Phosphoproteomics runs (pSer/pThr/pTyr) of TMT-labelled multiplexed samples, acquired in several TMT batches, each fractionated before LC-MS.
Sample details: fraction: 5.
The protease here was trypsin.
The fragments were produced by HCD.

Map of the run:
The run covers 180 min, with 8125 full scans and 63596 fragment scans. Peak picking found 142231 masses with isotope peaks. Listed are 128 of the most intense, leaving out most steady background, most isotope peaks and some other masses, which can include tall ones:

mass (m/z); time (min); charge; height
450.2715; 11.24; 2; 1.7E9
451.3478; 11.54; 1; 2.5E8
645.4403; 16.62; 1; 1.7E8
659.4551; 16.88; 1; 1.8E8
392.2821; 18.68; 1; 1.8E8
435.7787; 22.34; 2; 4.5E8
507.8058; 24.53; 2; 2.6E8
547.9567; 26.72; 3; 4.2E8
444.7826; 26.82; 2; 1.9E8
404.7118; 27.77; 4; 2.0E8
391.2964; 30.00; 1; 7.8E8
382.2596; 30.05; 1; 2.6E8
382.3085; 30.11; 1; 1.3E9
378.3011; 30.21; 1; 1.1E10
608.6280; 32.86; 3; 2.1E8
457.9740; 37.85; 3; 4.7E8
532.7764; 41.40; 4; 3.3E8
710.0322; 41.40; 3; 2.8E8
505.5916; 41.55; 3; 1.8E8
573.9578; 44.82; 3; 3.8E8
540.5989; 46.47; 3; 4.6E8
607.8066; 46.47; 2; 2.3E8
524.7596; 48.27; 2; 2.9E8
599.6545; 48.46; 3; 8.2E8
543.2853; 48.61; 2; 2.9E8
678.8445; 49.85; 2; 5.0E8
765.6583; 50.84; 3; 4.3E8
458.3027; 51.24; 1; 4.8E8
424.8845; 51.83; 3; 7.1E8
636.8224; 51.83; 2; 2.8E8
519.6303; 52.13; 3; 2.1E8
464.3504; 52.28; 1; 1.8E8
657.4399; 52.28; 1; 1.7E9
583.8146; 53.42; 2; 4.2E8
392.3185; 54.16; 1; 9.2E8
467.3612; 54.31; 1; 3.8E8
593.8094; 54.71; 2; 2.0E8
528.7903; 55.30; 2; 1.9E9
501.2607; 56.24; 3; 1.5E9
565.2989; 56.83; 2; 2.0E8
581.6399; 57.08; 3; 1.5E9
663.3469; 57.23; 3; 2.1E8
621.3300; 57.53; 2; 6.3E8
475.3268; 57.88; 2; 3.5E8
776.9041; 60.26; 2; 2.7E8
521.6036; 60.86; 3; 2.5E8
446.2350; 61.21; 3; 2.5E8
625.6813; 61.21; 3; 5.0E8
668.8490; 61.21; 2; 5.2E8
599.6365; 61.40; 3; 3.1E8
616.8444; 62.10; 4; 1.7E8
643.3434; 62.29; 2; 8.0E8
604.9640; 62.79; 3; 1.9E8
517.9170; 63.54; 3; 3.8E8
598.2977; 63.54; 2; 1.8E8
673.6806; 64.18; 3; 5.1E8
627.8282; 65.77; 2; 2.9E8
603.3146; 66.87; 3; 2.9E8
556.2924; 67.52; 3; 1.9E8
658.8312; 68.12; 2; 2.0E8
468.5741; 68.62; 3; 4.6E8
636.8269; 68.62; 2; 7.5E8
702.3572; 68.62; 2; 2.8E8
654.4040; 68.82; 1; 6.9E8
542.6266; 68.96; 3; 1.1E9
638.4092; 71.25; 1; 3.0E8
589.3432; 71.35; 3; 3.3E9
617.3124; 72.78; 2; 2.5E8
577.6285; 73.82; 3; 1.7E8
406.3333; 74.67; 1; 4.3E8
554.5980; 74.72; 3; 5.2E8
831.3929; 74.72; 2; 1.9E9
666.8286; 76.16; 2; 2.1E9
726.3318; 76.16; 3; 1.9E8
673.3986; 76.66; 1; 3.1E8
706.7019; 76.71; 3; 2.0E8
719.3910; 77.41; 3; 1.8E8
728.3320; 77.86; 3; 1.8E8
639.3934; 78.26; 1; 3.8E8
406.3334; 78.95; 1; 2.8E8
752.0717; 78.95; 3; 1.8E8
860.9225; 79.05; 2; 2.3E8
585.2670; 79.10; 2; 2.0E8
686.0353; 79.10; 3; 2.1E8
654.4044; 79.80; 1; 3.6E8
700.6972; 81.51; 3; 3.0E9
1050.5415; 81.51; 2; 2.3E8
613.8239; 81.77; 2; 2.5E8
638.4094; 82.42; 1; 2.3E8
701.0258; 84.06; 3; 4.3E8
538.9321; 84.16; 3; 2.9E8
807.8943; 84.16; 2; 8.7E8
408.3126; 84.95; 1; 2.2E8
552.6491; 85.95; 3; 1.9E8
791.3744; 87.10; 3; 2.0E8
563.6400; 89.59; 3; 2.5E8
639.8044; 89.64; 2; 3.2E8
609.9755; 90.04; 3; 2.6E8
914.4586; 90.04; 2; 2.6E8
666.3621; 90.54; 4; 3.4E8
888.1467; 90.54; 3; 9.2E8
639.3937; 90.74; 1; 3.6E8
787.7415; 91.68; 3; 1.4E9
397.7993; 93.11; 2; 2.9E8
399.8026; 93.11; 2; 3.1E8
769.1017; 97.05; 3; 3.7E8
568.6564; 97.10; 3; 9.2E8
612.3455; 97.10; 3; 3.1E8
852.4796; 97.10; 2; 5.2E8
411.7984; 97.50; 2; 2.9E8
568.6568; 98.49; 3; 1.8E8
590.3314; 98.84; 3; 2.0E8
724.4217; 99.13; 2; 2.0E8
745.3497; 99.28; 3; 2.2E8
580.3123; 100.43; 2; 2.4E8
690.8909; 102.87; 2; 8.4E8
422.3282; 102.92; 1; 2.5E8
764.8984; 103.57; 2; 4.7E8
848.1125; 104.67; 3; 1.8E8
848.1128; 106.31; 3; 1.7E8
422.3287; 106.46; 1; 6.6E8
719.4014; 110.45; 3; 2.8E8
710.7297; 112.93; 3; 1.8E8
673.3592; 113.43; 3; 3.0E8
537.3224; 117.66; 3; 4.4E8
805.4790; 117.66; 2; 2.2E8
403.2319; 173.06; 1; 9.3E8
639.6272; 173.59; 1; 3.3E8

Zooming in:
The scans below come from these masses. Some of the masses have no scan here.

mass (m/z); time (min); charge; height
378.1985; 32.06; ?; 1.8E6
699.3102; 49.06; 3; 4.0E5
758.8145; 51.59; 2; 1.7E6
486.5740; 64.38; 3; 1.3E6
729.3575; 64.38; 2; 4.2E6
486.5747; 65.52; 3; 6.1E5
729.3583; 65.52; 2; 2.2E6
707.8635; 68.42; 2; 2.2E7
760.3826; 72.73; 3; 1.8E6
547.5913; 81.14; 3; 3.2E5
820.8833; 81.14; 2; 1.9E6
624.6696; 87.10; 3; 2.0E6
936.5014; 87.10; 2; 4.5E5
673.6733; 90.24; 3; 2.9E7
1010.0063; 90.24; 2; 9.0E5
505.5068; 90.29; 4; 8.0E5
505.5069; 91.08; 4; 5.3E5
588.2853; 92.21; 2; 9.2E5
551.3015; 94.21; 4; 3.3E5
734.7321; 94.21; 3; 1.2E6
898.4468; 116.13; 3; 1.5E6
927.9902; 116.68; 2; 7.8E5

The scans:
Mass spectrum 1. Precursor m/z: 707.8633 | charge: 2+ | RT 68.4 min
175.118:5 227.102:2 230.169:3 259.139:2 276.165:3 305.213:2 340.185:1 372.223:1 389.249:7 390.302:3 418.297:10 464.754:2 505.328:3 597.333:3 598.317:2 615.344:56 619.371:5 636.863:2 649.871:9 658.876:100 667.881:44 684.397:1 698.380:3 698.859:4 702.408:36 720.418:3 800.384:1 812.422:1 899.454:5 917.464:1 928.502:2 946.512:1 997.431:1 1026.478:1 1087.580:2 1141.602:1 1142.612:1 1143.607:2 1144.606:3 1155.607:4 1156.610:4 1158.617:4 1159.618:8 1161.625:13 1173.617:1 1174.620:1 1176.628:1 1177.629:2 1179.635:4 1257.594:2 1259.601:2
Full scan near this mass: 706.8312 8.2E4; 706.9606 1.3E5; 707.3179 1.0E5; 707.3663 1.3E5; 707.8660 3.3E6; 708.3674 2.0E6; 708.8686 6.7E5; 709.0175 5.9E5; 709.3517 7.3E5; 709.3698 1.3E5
First choice: [TMTpro]-ISNT[Phospho]PELTR, firm
Peak identities: 175.118 y1+, 276.165 y2+, 389.249 y3+, 615.344 y5+, 997.431 y8+, 418.297 b1+, 505.328 b2+, 619.371 b3+, 800.384 b4+, 1026.478 b6+, 259.139 y2-NH3+, 372.223 y3-NH3+, 597.333 y5-H2O+, 598.317 y5-NH3+, 698.380 y6-H3PO4+, 812.422 y7-H3PO4+, 899.454 y8-H3PO4+, 702.408 b4-H3PO4+, 928.502 b6-H3PO4+, 390.302 a1+, 658.876 prec-H3PO4++, 698.859 prec-H2O++, 227.102 int(PE), 340.185 int(PEL), 305.213 whole tag

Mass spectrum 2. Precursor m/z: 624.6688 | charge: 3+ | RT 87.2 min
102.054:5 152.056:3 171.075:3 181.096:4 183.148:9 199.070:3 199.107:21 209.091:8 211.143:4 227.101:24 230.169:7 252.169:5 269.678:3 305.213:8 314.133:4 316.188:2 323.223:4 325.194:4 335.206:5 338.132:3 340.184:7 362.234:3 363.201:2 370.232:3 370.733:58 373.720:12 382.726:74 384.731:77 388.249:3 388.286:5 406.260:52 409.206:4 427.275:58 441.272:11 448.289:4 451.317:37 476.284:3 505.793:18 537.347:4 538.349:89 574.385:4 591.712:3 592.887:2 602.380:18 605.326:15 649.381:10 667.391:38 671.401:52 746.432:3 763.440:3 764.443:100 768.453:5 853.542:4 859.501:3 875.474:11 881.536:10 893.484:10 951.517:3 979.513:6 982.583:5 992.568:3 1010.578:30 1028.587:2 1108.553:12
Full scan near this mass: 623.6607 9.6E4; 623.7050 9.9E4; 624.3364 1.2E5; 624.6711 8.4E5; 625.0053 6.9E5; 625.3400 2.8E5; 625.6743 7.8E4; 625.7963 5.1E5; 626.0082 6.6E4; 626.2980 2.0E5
First choice: [TMTpro]-TPVS[Phospho]PIEPESK[TMTpro], firm
Peak identities: 451.317 y1+, 538.349 y2+, 269.678 y2++, 667.391 y3+, 764.443 y4+, 382.726 y4++, 893.484 y5+, 406.260 b1+, 602.380 b3+, 979.513 b6+, 1108.553 b7+, 649.381 y3-H2O+, 325.194 y3-H2O++, 746.432 y4-H2O+, 373.720 y4-H2O++, 875.474 y5-H2O+, 671.401 b4-H3PO4+, 768.453 b5-H3PO4+, 881.536 b6-H3PO4+, 1010.578 b7-H3PO4+, 574.385 a3+, 951.517 a6+, 183.148 int(PI-CO), 199.107 int(EP-CO), 209.091 int(EP-H2O), 211.143 int(PI), 227.101 int(EP), 314.133 int(PES), 340.184 int(PIE), 102.054 Imm-E, 305.213 whole tag

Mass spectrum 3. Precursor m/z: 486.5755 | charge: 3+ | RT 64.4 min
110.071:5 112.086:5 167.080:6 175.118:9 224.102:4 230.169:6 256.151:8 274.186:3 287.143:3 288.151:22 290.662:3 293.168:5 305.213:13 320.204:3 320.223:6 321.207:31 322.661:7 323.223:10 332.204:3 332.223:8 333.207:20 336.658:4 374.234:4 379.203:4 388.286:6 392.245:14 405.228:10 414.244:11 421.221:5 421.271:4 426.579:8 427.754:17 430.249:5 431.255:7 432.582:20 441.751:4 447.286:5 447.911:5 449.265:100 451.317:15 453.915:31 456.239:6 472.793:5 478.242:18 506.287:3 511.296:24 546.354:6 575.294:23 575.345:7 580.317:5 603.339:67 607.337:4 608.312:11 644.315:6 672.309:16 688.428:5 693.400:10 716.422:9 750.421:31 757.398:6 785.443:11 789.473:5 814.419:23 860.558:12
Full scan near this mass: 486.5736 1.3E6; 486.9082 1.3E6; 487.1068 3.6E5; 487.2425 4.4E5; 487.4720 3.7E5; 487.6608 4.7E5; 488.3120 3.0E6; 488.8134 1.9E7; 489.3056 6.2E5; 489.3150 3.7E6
First choice: [TMTpro]-SGPGLS[Phospho]PGM[Oxidation]VR, firm
Peak identities: 175.118 y1+, 274.186 y2+, 421.221 y3+, 478.242 y4+, 575.294 y5+, 288.151 y5++, 392.245 b1+, 449.265 b2+, 603.339 b4+, 716.422 b5+, 414.244 y4-CH4SO+, 511.296 y5-CH4SO+, 256.151 y5-CH4SO++, 644.315 y6-H3PO4+, 322.661 y6-H3PO4++, 757.398 y7-H3PO4+, 379.203 y7-H3PO4++, 814.419 y8-H3PO4+, 456.239 y9-H3PO4++, 431.255 b2-H2O+, 785.443 b6-H3PO4+, 421.271 a2+, 575.345 a4+, 688.428 a5+, 453.915 prec-H3PO4+++, 112.086 Imm-R-NH3, 305.213 whole tag

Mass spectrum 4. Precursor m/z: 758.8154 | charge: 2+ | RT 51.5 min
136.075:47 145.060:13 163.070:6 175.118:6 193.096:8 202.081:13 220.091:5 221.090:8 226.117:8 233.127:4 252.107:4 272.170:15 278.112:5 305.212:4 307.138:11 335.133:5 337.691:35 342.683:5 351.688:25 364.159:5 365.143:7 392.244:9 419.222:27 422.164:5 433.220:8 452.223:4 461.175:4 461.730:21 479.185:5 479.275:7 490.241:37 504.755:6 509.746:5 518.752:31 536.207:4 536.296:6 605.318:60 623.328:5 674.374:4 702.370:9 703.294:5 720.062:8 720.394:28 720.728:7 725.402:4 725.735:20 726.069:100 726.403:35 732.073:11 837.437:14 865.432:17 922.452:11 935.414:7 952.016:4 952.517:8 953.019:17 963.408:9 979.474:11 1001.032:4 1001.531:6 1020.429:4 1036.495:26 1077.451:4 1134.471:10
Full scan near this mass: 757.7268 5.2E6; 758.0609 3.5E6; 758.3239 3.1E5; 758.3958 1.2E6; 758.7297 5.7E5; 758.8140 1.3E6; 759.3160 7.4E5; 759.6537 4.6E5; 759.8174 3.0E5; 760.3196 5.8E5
First choice: [TMTpro]-SSGS[Phospho]PYGGGYGSG, firm
Peak identities: 163.070 y2+, 220.091 y3+, 392.244 b1+, 479.275 b2+, 536.296 b3+, 703.294 b4+, 963.408 b6+, 1020.429 b7+, 1077.451 b8+, 1134.471 b9+, 145.060 y2-H2O+, 202.081 y3-H2O+, 365.143 y4-H2O+, 422.164 y5-H2O+, 479.185 y6-H2O+, 536.207 y7-H2O+, 605.318 b4-H3PO4+, 702.370 b5-H3PO4+, 865.432 b6-H3PO4+, 922.452 b7-H3PO4+, 979.474 b8-H3PO4+, 1036.495 b9-H3PO4+, 935.414 a6+, 278.112 int(YGG), 335.133 int(YGGG), 136.075 Imm-Y, 305.212 whole tag

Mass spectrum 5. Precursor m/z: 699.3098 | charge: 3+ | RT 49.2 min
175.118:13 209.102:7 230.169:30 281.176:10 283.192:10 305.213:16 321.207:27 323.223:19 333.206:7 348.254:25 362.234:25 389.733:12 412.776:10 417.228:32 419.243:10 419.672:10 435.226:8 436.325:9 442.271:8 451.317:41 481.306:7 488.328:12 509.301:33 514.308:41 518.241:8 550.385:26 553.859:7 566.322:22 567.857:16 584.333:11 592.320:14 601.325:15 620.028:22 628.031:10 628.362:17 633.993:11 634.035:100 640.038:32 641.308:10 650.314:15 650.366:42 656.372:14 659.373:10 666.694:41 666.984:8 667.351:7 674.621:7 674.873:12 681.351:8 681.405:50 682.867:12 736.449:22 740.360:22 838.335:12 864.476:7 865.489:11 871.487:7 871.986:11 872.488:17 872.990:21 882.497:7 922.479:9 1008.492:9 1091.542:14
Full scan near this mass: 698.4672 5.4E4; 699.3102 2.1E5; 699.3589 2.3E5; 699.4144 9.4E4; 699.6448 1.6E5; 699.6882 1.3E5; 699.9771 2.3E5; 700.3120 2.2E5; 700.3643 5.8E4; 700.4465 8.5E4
First choice: [TMTpro]-HS[Phospho]DNPS[Phospho]EEGEVK[TMTpro], fair
Peak identities: 451.317 y1+, 550.385 y2+, 736.449 y4+, 865.489 y5+, 442.271 b1+, 838.335 b4+, 419.672 b4++, 740.360 b4-H3PO4+, 305.213 whole tag

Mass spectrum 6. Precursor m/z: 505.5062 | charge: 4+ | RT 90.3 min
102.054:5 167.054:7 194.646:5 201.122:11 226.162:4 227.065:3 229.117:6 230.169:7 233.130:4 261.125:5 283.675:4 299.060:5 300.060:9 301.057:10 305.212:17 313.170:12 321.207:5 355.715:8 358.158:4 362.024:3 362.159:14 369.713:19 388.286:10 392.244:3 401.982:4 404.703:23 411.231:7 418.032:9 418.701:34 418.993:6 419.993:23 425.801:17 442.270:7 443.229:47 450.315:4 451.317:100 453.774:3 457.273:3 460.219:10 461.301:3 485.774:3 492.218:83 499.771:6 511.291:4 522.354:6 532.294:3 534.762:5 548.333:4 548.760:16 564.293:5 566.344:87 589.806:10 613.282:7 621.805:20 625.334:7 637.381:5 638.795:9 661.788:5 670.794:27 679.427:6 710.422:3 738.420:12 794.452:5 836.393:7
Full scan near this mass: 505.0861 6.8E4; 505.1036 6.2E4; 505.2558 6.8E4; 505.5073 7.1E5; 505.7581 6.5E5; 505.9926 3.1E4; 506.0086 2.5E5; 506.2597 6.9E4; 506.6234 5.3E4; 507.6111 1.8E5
First choice: [TMTpro]-HS[Phospho]NLM[Oxidation]LEDLDK[TMTpro], firm
Peak identities: 451.317 y1+, 226.162 y1++, 566.344 y2+, 283.675 y2++, 679.427 y3+, 794.452 y4+, 442.270 b1+, 362.159 b3++, 836.393 b4+, 418.701 b4++, 492.218 b5++, 548.760 b6++, 613.282 b7++, 670.794 b8++, 548.333 y2-H2O+, 511.291 b2-H3PO4+, 625.334 b3-H3PO4+, 313.170 b3-H3PO4++, 738.420 b4-H3PO4+, 369.713 b4-H3PO4++, 443.229 b5-H3PO4++, 499.771 b6-H3PO4++, 564.293 b7-H3PO4++, 621.805 b8-H3PO4++, 661.788 b8-H2O++, 201.122 int(DL-CO), 229.117 int(DL), 233.130 int(LM[Oxidation]-CO), 261.125 int(LM[Oxidation]), 358.158 int(LED), 102.054 Imm-E, 305.212 whole tag

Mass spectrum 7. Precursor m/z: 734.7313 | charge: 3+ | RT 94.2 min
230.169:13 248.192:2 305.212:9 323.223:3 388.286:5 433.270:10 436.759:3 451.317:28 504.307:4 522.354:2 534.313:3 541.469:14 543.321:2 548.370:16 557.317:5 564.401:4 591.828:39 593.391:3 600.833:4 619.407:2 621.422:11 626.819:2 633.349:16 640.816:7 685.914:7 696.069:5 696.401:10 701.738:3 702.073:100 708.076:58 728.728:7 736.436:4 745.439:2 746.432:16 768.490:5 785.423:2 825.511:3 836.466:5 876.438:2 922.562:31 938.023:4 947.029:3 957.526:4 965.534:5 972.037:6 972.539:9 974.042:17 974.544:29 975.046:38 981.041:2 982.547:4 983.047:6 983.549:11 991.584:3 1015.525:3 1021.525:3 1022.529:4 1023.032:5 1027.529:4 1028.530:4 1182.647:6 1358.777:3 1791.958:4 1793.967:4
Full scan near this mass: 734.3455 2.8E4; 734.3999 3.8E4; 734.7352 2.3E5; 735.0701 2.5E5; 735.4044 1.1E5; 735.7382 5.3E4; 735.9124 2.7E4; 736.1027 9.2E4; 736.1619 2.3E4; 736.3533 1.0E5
First choice: [TMTpro]-QAELPNRS[Phospho]PGFGIK[TMTpro], firm
Peak identities: 451.317 y1+, 564.401 y2+, 621.422 y3+, 768.490 y4+, 825.511 y5+, 922.562 y6+, 785.423 y11++, 433.270 b1+, 504.307 b2+, 633.349 b3+, 746.432 b4+, 957.526 b6+, 557.317 b7++, 640.816 b8++, 876.438 b13++, 991.584 y7-H3PO4+, 1358.777 y10-H3PO4+, 736.436 y11-H3PO4++, 836.466 y13-H3PO4++, 1182.647 b8-H3PO4+, 591.828 b8-H3PO4++, 702.073 prec-H3PO4+++, 728.728 prec-H2O+++, 305.212 whole tag

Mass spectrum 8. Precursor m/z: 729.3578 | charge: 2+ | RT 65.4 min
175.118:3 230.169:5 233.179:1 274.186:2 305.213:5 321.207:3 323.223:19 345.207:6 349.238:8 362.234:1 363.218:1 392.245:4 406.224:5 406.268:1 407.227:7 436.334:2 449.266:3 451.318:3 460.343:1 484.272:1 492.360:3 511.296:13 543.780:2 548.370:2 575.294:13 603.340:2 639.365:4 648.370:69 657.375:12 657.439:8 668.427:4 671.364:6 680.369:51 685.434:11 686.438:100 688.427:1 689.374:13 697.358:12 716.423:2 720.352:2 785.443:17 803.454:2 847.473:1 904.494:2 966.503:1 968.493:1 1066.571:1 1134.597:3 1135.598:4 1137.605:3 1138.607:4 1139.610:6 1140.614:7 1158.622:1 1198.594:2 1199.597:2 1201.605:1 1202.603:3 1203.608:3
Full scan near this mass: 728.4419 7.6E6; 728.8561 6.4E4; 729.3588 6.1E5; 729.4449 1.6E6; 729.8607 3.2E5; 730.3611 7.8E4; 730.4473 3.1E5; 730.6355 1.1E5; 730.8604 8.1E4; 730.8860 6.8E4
The same neutral mass as scan 3, in a different charge state. The peaks in common include scan 3's b1+, b2+, b4+, b5+, y1+, y2+ and y5+.
First choice: [TMTpro]-SGPGLS[Phospho]PGM[Oxidation]VR, good
Peak identities: 175.118 y1+, 274.186 y2+, 575.294 y5+, 392.245 b1+, 449.266 b2+, 603.340 b4+, 716.423 b5+, 511.296 y5-CH4SO+, 968.493 y10-H3PO4+, 785.443 b6-H3PO4+, 688.427 a5+, 680.369 prec-H3PO4++, 697.358 prec-CH4SO++, 720.352 prec-H2O++, 305.213 whole tag

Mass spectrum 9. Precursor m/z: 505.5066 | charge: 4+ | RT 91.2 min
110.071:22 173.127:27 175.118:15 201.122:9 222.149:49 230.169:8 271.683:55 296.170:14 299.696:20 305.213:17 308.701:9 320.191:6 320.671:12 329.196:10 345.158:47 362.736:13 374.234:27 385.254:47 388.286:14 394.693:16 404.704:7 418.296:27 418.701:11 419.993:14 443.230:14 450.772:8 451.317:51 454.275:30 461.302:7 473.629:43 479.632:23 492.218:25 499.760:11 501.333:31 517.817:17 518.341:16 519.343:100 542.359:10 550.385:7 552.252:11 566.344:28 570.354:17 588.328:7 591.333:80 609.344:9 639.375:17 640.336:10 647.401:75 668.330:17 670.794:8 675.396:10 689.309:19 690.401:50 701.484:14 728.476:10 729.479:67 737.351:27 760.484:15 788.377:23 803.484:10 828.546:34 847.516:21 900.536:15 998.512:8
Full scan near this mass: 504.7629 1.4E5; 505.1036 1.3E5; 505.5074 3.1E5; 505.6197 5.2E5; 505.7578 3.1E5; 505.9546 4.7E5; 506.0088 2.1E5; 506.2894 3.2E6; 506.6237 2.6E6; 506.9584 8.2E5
The same precursor as scan 6. Shared peaks include that scan's b4++, b5++, b8++, y1+ and y2+.
First choice: [TMTpro]-HS[Phospho]NLM[Oxidation]LEDLDK[TMTpro], tentative
Peak identities: 451.317 y1+, 566.344 y2+, 418.701 b4++, 492.218 b5++, 670.794 b8++, 640.336 y8-NH3++, 443.230 b5-H3PO4++, 110.071 Imm-H, 305.213 whole tag

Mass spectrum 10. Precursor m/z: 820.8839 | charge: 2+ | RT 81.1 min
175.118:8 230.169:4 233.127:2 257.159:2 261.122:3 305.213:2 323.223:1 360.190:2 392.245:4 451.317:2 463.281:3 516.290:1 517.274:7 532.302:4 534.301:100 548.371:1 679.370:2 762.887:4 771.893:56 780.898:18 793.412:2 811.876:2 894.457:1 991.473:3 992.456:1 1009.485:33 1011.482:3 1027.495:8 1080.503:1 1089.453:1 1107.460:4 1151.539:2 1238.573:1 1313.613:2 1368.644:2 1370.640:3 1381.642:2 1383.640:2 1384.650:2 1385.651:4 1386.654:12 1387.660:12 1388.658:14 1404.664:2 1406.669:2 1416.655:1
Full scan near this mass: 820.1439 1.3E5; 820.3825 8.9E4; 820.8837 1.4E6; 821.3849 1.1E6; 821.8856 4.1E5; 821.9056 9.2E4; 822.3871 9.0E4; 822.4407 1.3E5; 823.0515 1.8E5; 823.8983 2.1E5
First choice: [TMTpro]-SAS[Phospho]FNTDPYVR, firm
Peak identities: 175.118 y1+, 534.301 y4+, 1011.482 y8+, 392.245 b1+, 463.281 b2+, 1107.460 b7+, 257.159 y2-NH3+, 516.290 y4-H2O+, 517.274 y4-NH3+, 1080.503 y9-H3PO4+, 1151.539 y10-H3PO4+, 532.302 b3-H3PO4+, 679.370 b4-H3PO4+, 793.412 b5-H3PO4+, 894.457 b6-H3PO4+, 1009.485 b7-H3PO4+, 1089.453 b7-H2O+, 771.893 prec-H3PO4++, 811.876 prec-H2O++, 233.127 int(PY-CO), 261.122 int(PY), 360.190 int(PYV), 305.213 whole tag

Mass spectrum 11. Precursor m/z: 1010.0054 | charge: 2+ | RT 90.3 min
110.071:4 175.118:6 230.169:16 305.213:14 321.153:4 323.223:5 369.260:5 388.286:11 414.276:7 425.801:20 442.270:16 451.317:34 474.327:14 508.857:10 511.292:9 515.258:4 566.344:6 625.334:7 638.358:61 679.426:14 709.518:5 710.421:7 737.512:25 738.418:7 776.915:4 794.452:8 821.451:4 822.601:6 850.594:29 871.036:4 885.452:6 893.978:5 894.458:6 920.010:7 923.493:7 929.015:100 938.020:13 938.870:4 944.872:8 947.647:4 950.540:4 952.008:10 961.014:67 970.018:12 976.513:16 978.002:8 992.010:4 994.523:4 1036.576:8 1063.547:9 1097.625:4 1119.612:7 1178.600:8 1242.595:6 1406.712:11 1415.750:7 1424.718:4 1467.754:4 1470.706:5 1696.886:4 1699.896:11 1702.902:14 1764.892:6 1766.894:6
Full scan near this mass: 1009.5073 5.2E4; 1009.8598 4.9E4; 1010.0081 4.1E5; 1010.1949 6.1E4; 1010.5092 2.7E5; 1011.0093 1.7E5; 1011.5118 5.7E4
Same neutral mass as scan 6, in a different charge state and at about the same time. Recurring here: that scan's b1+, y1+, y2+, y3+ and y4+.
First choice: [TMTpro]-HS[Phospho]NLM[Oxidation]LEDLDK[TMTpro], firm
Peak identities: 451.317 y1+, 566.344 y2+, 679.426 y3+, 794.452 y4+, 923.493 y5+, 1036.576 y6+, 442.270 b1+, 1119.612 y7-CH4SO+, 511.292 b2-H3PO4+, 625.334 b3-H3PO4+, 738.418 b4-H3PO4+, 885.452 b5-H3PO4+, 1242.595 b8-H3PO4+, 1470.706 b10-H3PO4+, 414.276 a1+, 961.014 prec-H3PO4++, 978.002 prec-CH4SO++, 110.071 Imm-H, 305.213 whole tag

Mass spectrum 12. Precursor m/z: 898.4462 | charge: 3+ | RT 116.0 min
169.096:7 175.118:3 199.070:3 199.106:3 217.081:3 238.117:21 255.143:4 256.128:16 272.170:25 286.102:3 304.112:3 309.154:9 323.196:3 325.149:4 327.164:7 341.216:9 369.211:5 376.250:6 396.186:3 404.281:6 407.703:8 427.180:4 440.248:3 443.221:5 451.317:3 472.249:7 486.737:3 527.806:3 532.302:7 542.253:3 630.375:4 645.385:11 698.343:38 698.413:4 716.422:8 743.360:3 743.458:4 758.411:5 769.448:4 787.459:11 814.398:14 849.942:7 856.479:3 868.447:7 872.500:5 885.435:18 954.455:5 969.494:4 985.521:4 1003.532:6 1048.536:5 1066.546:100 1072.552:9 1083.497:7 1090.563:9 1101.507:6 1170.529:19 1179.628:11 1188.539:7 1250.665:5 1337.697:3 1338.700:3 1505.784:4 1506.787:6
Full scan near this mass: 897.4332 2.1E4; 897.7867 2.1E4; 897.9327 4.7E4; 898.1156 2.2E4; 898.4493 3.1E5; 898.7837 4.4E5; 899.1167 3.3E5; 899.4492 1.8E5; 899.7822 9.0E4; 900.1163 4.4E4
First choice: [TMTpro]-ASS[Phospho]LAASESPASALPTGIPEAEPR, tentative or [TMTpro]-AS[Phospho]SLAASESPASALPTGIPEAEPR, tentative
Peak identities for the first candidate: 175.118 y1+, 272.170 y2+, 472.249 y4+, 698.343 y6+, 868.447 y8+, 969.494 y9+, 1066.546 y10+, 1179.628 y11+, 1250.665 y12+, 1337.697 y13+, 1505.784 y15+, 376.250 b1+, 743.360 b4+, 814.398 b5+, 885.435 b6+, 1101.507 b8+, 1188.539 b9+, 255.143 y2-NH3+, 1048.536 y10-H2O+, 532.302 b3-H3PO4+, 645.385 b4-H3PO4+, 716.422 b5-H3PO4+, 787.459 b6-H3PO4+, 954.455 b7-H2O+, 1003.532 b8-H3PO4+, 1083.497 b8-H2O+, 1090.563 b9-H3PO4+, 1170.529 b9-H2O+, 169.096 int(PA), 199.070 int(SE-H2O), 199.106 int(PT), 217.081 int(SE), 238.117 int(SPA-H2O), 256.128 int(SPA), 286.102 int(SES-H2O), 304.112 int(SES), 327.164 int(PASA), 369.211 int(SALP), 427.180 int(PEAE), 440.248 int(PASAL), 1338.700 y13+ isotope, 1506.787 y15+ isotope

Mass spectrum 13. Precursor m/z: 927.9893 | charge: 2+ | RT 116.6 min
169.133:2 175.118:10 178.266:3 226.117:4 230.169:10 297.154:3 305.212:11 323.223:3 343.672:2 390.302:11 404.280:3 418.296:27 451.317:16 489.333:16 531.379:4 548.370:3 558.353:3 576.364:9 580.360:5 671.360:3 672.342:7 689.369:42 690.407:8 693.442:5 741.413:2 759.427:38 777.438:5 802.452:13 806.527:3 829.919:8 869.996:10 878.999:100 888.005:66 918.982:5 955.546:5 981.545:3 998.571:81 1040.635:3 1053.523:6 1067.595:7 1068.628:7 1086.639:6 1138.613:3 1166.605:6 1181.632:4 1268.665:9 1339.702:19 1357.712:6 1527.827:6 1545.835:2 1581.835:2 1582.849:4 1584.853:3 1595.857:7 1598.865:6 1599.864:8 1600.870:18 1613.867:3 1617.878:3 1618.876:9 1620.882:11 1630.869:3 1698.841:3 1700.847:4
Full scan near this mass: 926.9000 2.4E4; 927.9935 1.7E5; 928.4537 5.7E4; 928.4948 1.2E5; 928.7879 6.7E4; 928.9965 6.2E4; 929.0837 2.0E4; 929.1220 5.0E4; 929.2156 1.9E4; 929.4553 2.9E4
First choice: [TMTpro]-LASNS[Phospho]PVLPQAFAR, firm
Peak identities: 175.118 y1+, 689.369 y6+, 802.452 y7+, 998.571 y9+, 418.296 b1+, 489.333 b2+, 576.364 b3+, 690.407 b4+, 1053.523 b7+, 1166.605 b8+, 672.342 y6-NH3+, 981.545 y9-NH3+, 1067.595 y10-H3PO4+, 1181.632 y11-H3PO4+, 1268.665 y12-H3PO4+, 1339.702 y13-H3PO4+, 558.353 b3-H2O+, 759.427 b5-H3PO4+, 955.546 b7-H3PO4+, 1068.628 b8-H3PO4+, 390.302 a1+, 548.370 a3+, 1138.613 a8+, 878.999 prec-H3PO4++, 918.982 prec-H2O++, 226.117 int(PQ), 297.154 int(PQA), 305.212 whole tag

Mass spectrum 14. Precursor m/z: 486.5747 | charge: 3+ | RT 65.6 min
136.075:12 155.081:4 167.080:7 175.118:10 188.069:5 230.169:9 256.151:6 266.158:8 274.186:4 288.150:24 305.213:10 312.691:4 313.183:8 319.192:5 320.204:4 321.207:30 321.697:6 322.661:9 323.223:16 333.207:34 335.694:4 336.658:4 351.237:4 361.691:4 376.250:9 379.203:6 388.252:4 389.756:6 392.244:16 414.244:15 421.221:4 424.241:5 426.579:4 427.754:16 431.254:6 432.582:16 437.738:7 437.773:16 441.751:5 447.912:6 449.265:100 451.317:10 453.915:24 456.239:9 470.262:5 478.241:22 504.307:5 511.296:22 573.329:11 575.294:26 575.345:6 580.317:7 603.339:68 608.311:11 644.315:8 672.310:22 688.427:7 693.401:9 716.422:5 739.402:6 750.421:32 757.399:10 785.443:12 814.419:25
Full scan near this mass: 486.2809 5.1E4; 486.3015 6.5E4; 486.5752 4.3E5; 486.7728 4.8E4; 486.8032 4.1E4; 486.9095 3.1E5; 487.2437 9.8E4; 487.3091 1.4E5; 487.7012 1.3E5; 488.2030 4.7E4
Same neutral mass as scan 8, at another charge and at about the same time. The peaks in common include that scan's b1+, b2+, b4+, b5+, y1+, y2+ and y5+.
First choice: [TMTpro]-SGPGLS[Phospho]PGM[Oxidation]VR, firm
Peak identities: 175.118 y1+, 274.186 y2+, 421.221 y3+, 478.241 y4+, 575.294 y5+, 288.150 y5++, 392.244 b1+, 449.265 b2+, 603.339 b4+, 716.422 b5+, 414.244 y4-CH4SO+, 511.296 y5-CH4SO+, 256.151 y5-CH4SO++, 644.315 y6-H3PO4+, 322.661 y6-H3PO4++, 757.399 y7-H3PO4+, 379.203 y7-H3PO4++, 814.419 y8-H3PO4+, 456.239 y9-H3PO4++, 431.254 b2-H2O+, 785.443 b6-H3PO4+, 575.345 a4+, 688.427 a5+, 453.915 prec-H3PO4+++, 155.081 int(GP), 305.213 whole tag

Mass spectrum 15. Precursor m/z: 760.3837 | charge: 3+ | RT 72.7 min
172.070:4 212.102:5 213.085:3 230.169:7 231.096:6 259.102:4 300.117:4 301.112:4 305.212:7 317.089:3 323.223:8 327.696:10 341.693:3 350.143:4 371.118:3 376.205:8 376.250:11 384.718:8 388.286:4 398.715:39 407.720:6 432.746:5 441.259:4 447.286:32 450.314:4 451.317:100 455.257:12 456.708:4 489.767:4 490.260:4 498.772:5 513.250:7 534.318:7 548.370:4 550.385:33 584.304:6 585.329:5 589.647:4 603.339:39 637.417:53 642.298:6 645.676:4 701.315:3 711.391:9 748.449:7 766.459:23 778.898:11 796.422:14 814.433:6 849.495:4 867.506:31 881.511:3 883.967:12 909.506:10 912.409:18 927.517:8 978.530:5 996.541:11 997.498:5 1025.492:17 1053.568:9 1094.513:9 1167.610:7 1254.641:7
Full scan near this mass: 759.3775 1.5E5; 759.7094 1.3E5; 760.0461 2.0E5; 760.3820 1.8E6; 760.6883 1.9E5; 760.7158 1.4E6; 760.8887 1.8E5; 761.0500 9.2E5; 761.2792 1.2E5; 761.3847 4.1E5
First choice: [TMTpro]-AASS[Phospho]PNLSNGETESVK[TMTpro], firm
Peak identities: 451.317 y1+, 550.385 y2+, 637.417 y3+, 766.459 y4+, 867.506 y5+, 996.541 y6+, 498.772 y6++, 1053.568 y7+, 1167.610 y8+, 584.304 y8++, 1254.641 y9+, 376.250 b1+, 447.286 b2+, 534.318 b3+, 701.315 b4+, 912.409 b6+, 1025.492 b7+, 748.449 y4-H2O+, 849.495 y5-H2O+, 978.530 y6-H2O+, 489.767 y6-H2O++, 490.260 y6-NH3++, 603.339 b4-H3PO4+, 814.433 b6-H3PO4+, 927.517 b7-H3PO4+, 1094.513 b8-H2O+, 997.498 a7+, 172.070 int(NG), 212.102 int(PN), 213.085 int(ET-H2O), 231.096 int(ET), 259.102 int(SNG), 301.112 int(NGE), 305.212 whole tag

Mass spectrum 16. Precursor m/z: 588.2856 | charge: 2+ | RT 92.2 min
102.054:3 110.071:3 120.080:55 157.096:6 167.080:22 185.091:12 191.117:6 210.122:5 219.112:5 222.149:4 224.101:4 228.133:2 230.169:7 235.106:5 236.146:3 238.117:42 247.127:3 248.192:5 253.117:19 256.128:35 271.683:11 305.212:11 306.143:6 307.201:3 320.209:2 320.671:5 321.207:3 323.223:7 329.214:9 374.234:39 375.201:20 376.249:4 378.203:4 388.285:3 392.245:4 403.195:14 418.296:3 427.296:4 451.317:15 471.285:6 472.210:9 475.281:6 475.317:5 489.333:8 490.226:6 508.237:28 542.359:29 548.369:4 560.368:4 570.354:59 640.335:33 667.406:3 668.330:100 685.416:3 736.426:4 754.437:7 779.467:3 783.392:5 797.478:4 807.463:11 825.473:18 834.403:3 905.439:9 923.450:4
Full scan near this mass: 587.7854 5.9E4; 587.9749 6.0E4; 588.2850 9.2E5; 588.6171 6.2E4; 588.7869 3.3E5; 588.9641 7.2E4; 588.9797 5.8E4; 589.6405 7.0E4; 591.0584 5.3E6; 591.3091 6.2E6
First choice: [TMTpro]-S[Phospho]PVPSAFS, firm
Peak identities: 253.117 y2+, 508.237 y5+, 472.210 b1+, 668.330 b3+, 923.450 b6+, 235.106 y2-H2O+, 306.143 y3-H2O+, 490.226 y5-H2O+, 471.285 b2-H3PO4+, 570.354 b3-H3PO4+, 667.406 b4-H3PO4+, 754.437 b5-H3PO4+, 834.403 b5-H2O+, 825.473 b6-H3PO4+, 905.439 b6-H2O+, 640.335 a3+, 157.096 int(PS-CO), 167.080 int(PS-H2O), 185.091 int(PS), 191.117 int(AF-CO), 219.112 int(AF), 238.117 int(PSA-H2O), 256.128 int(PSA), 403.195 int(PSAF), 120.080 Imm-F, 305.212 whole tag

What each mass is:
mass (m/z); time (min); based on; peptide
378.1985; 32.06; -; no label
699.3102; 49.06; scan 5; [TMTpro]-HS[Phospho]DNPS[Phospho]EEGEVK[TMTpro] (uncertain)
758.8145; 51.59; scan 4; [TMTpro]-SSGS[Phospho]PYGGGYGSG
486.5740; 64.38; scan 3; [TMTpro]-SGPGLS[Phospho]PGM[Oxidation]VR
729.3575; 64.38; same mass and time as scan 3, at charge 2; [TMTpro]-SGPGLS[Phospho]PGM[Oxidation]VR
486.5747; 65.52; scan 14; [TMTpro]-SGPGLS[Phospho]PGM[Oxidation]VR
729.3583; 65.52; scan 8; [TMTpro]-SGPGLS[Phospho]PGM[Oxidation]VR
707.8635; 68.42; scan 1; [TMTpro]-ISNT[Phospho]PELTR
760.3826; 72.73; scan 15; [TMTpro]-AASS[Phospho]PNLSNGETESVK[TMTpro]
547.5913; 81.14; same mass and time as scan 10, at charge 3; [TMTpro]-SAS[Phospho]FNTDPYVR
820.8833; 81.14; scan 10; [TMTpro]-SAS[Phospho]FNTDPYVR
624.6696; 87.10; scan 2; [TMTpro]-TPVS[Phospho]PIEPESK[TMTpro]
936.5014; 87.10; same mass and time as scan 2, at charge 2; [TMTpro]-TPVS[Phospho]PIEPESK[TMTpro]
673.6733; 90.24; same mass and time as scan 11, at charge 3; [TMTpro]-HS[Phospho]NLM[Oxidation]LEDLDK[TMTpro]
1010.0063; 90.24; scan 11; [TMTpro]-HS[Phospho]NLM[Oxidation]LEDLDK[TMTpro]
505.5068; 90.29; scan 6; [TMTpro]-HS[Phospho]NLM[Oxidation]LEDLDK[TMTpro]
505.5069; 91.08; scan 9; [TMTpro]-HS[Phospho]NLM[Oxidation]LEDLDK[TMTpro] (uncertain)
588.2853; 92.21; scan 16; [TMTpro]-S[Phospho]PVPSAFS
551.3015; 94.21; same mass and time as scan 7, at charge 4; [TMTpro]-QAELPNRS[Phospho]PGFGIK[TMTpro]
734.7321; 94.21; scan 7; [TMTpro]-QAELPNRS[Phospho]PGFGIK[TMTpro]
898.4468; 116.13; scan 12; [TMTpro]-ASS[Phospho]LAASESPASALPTGIPEAEPR (site uncertain)
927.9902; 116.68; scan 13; [TMTpro]-LASNS[Phospho]PVLPQAFAR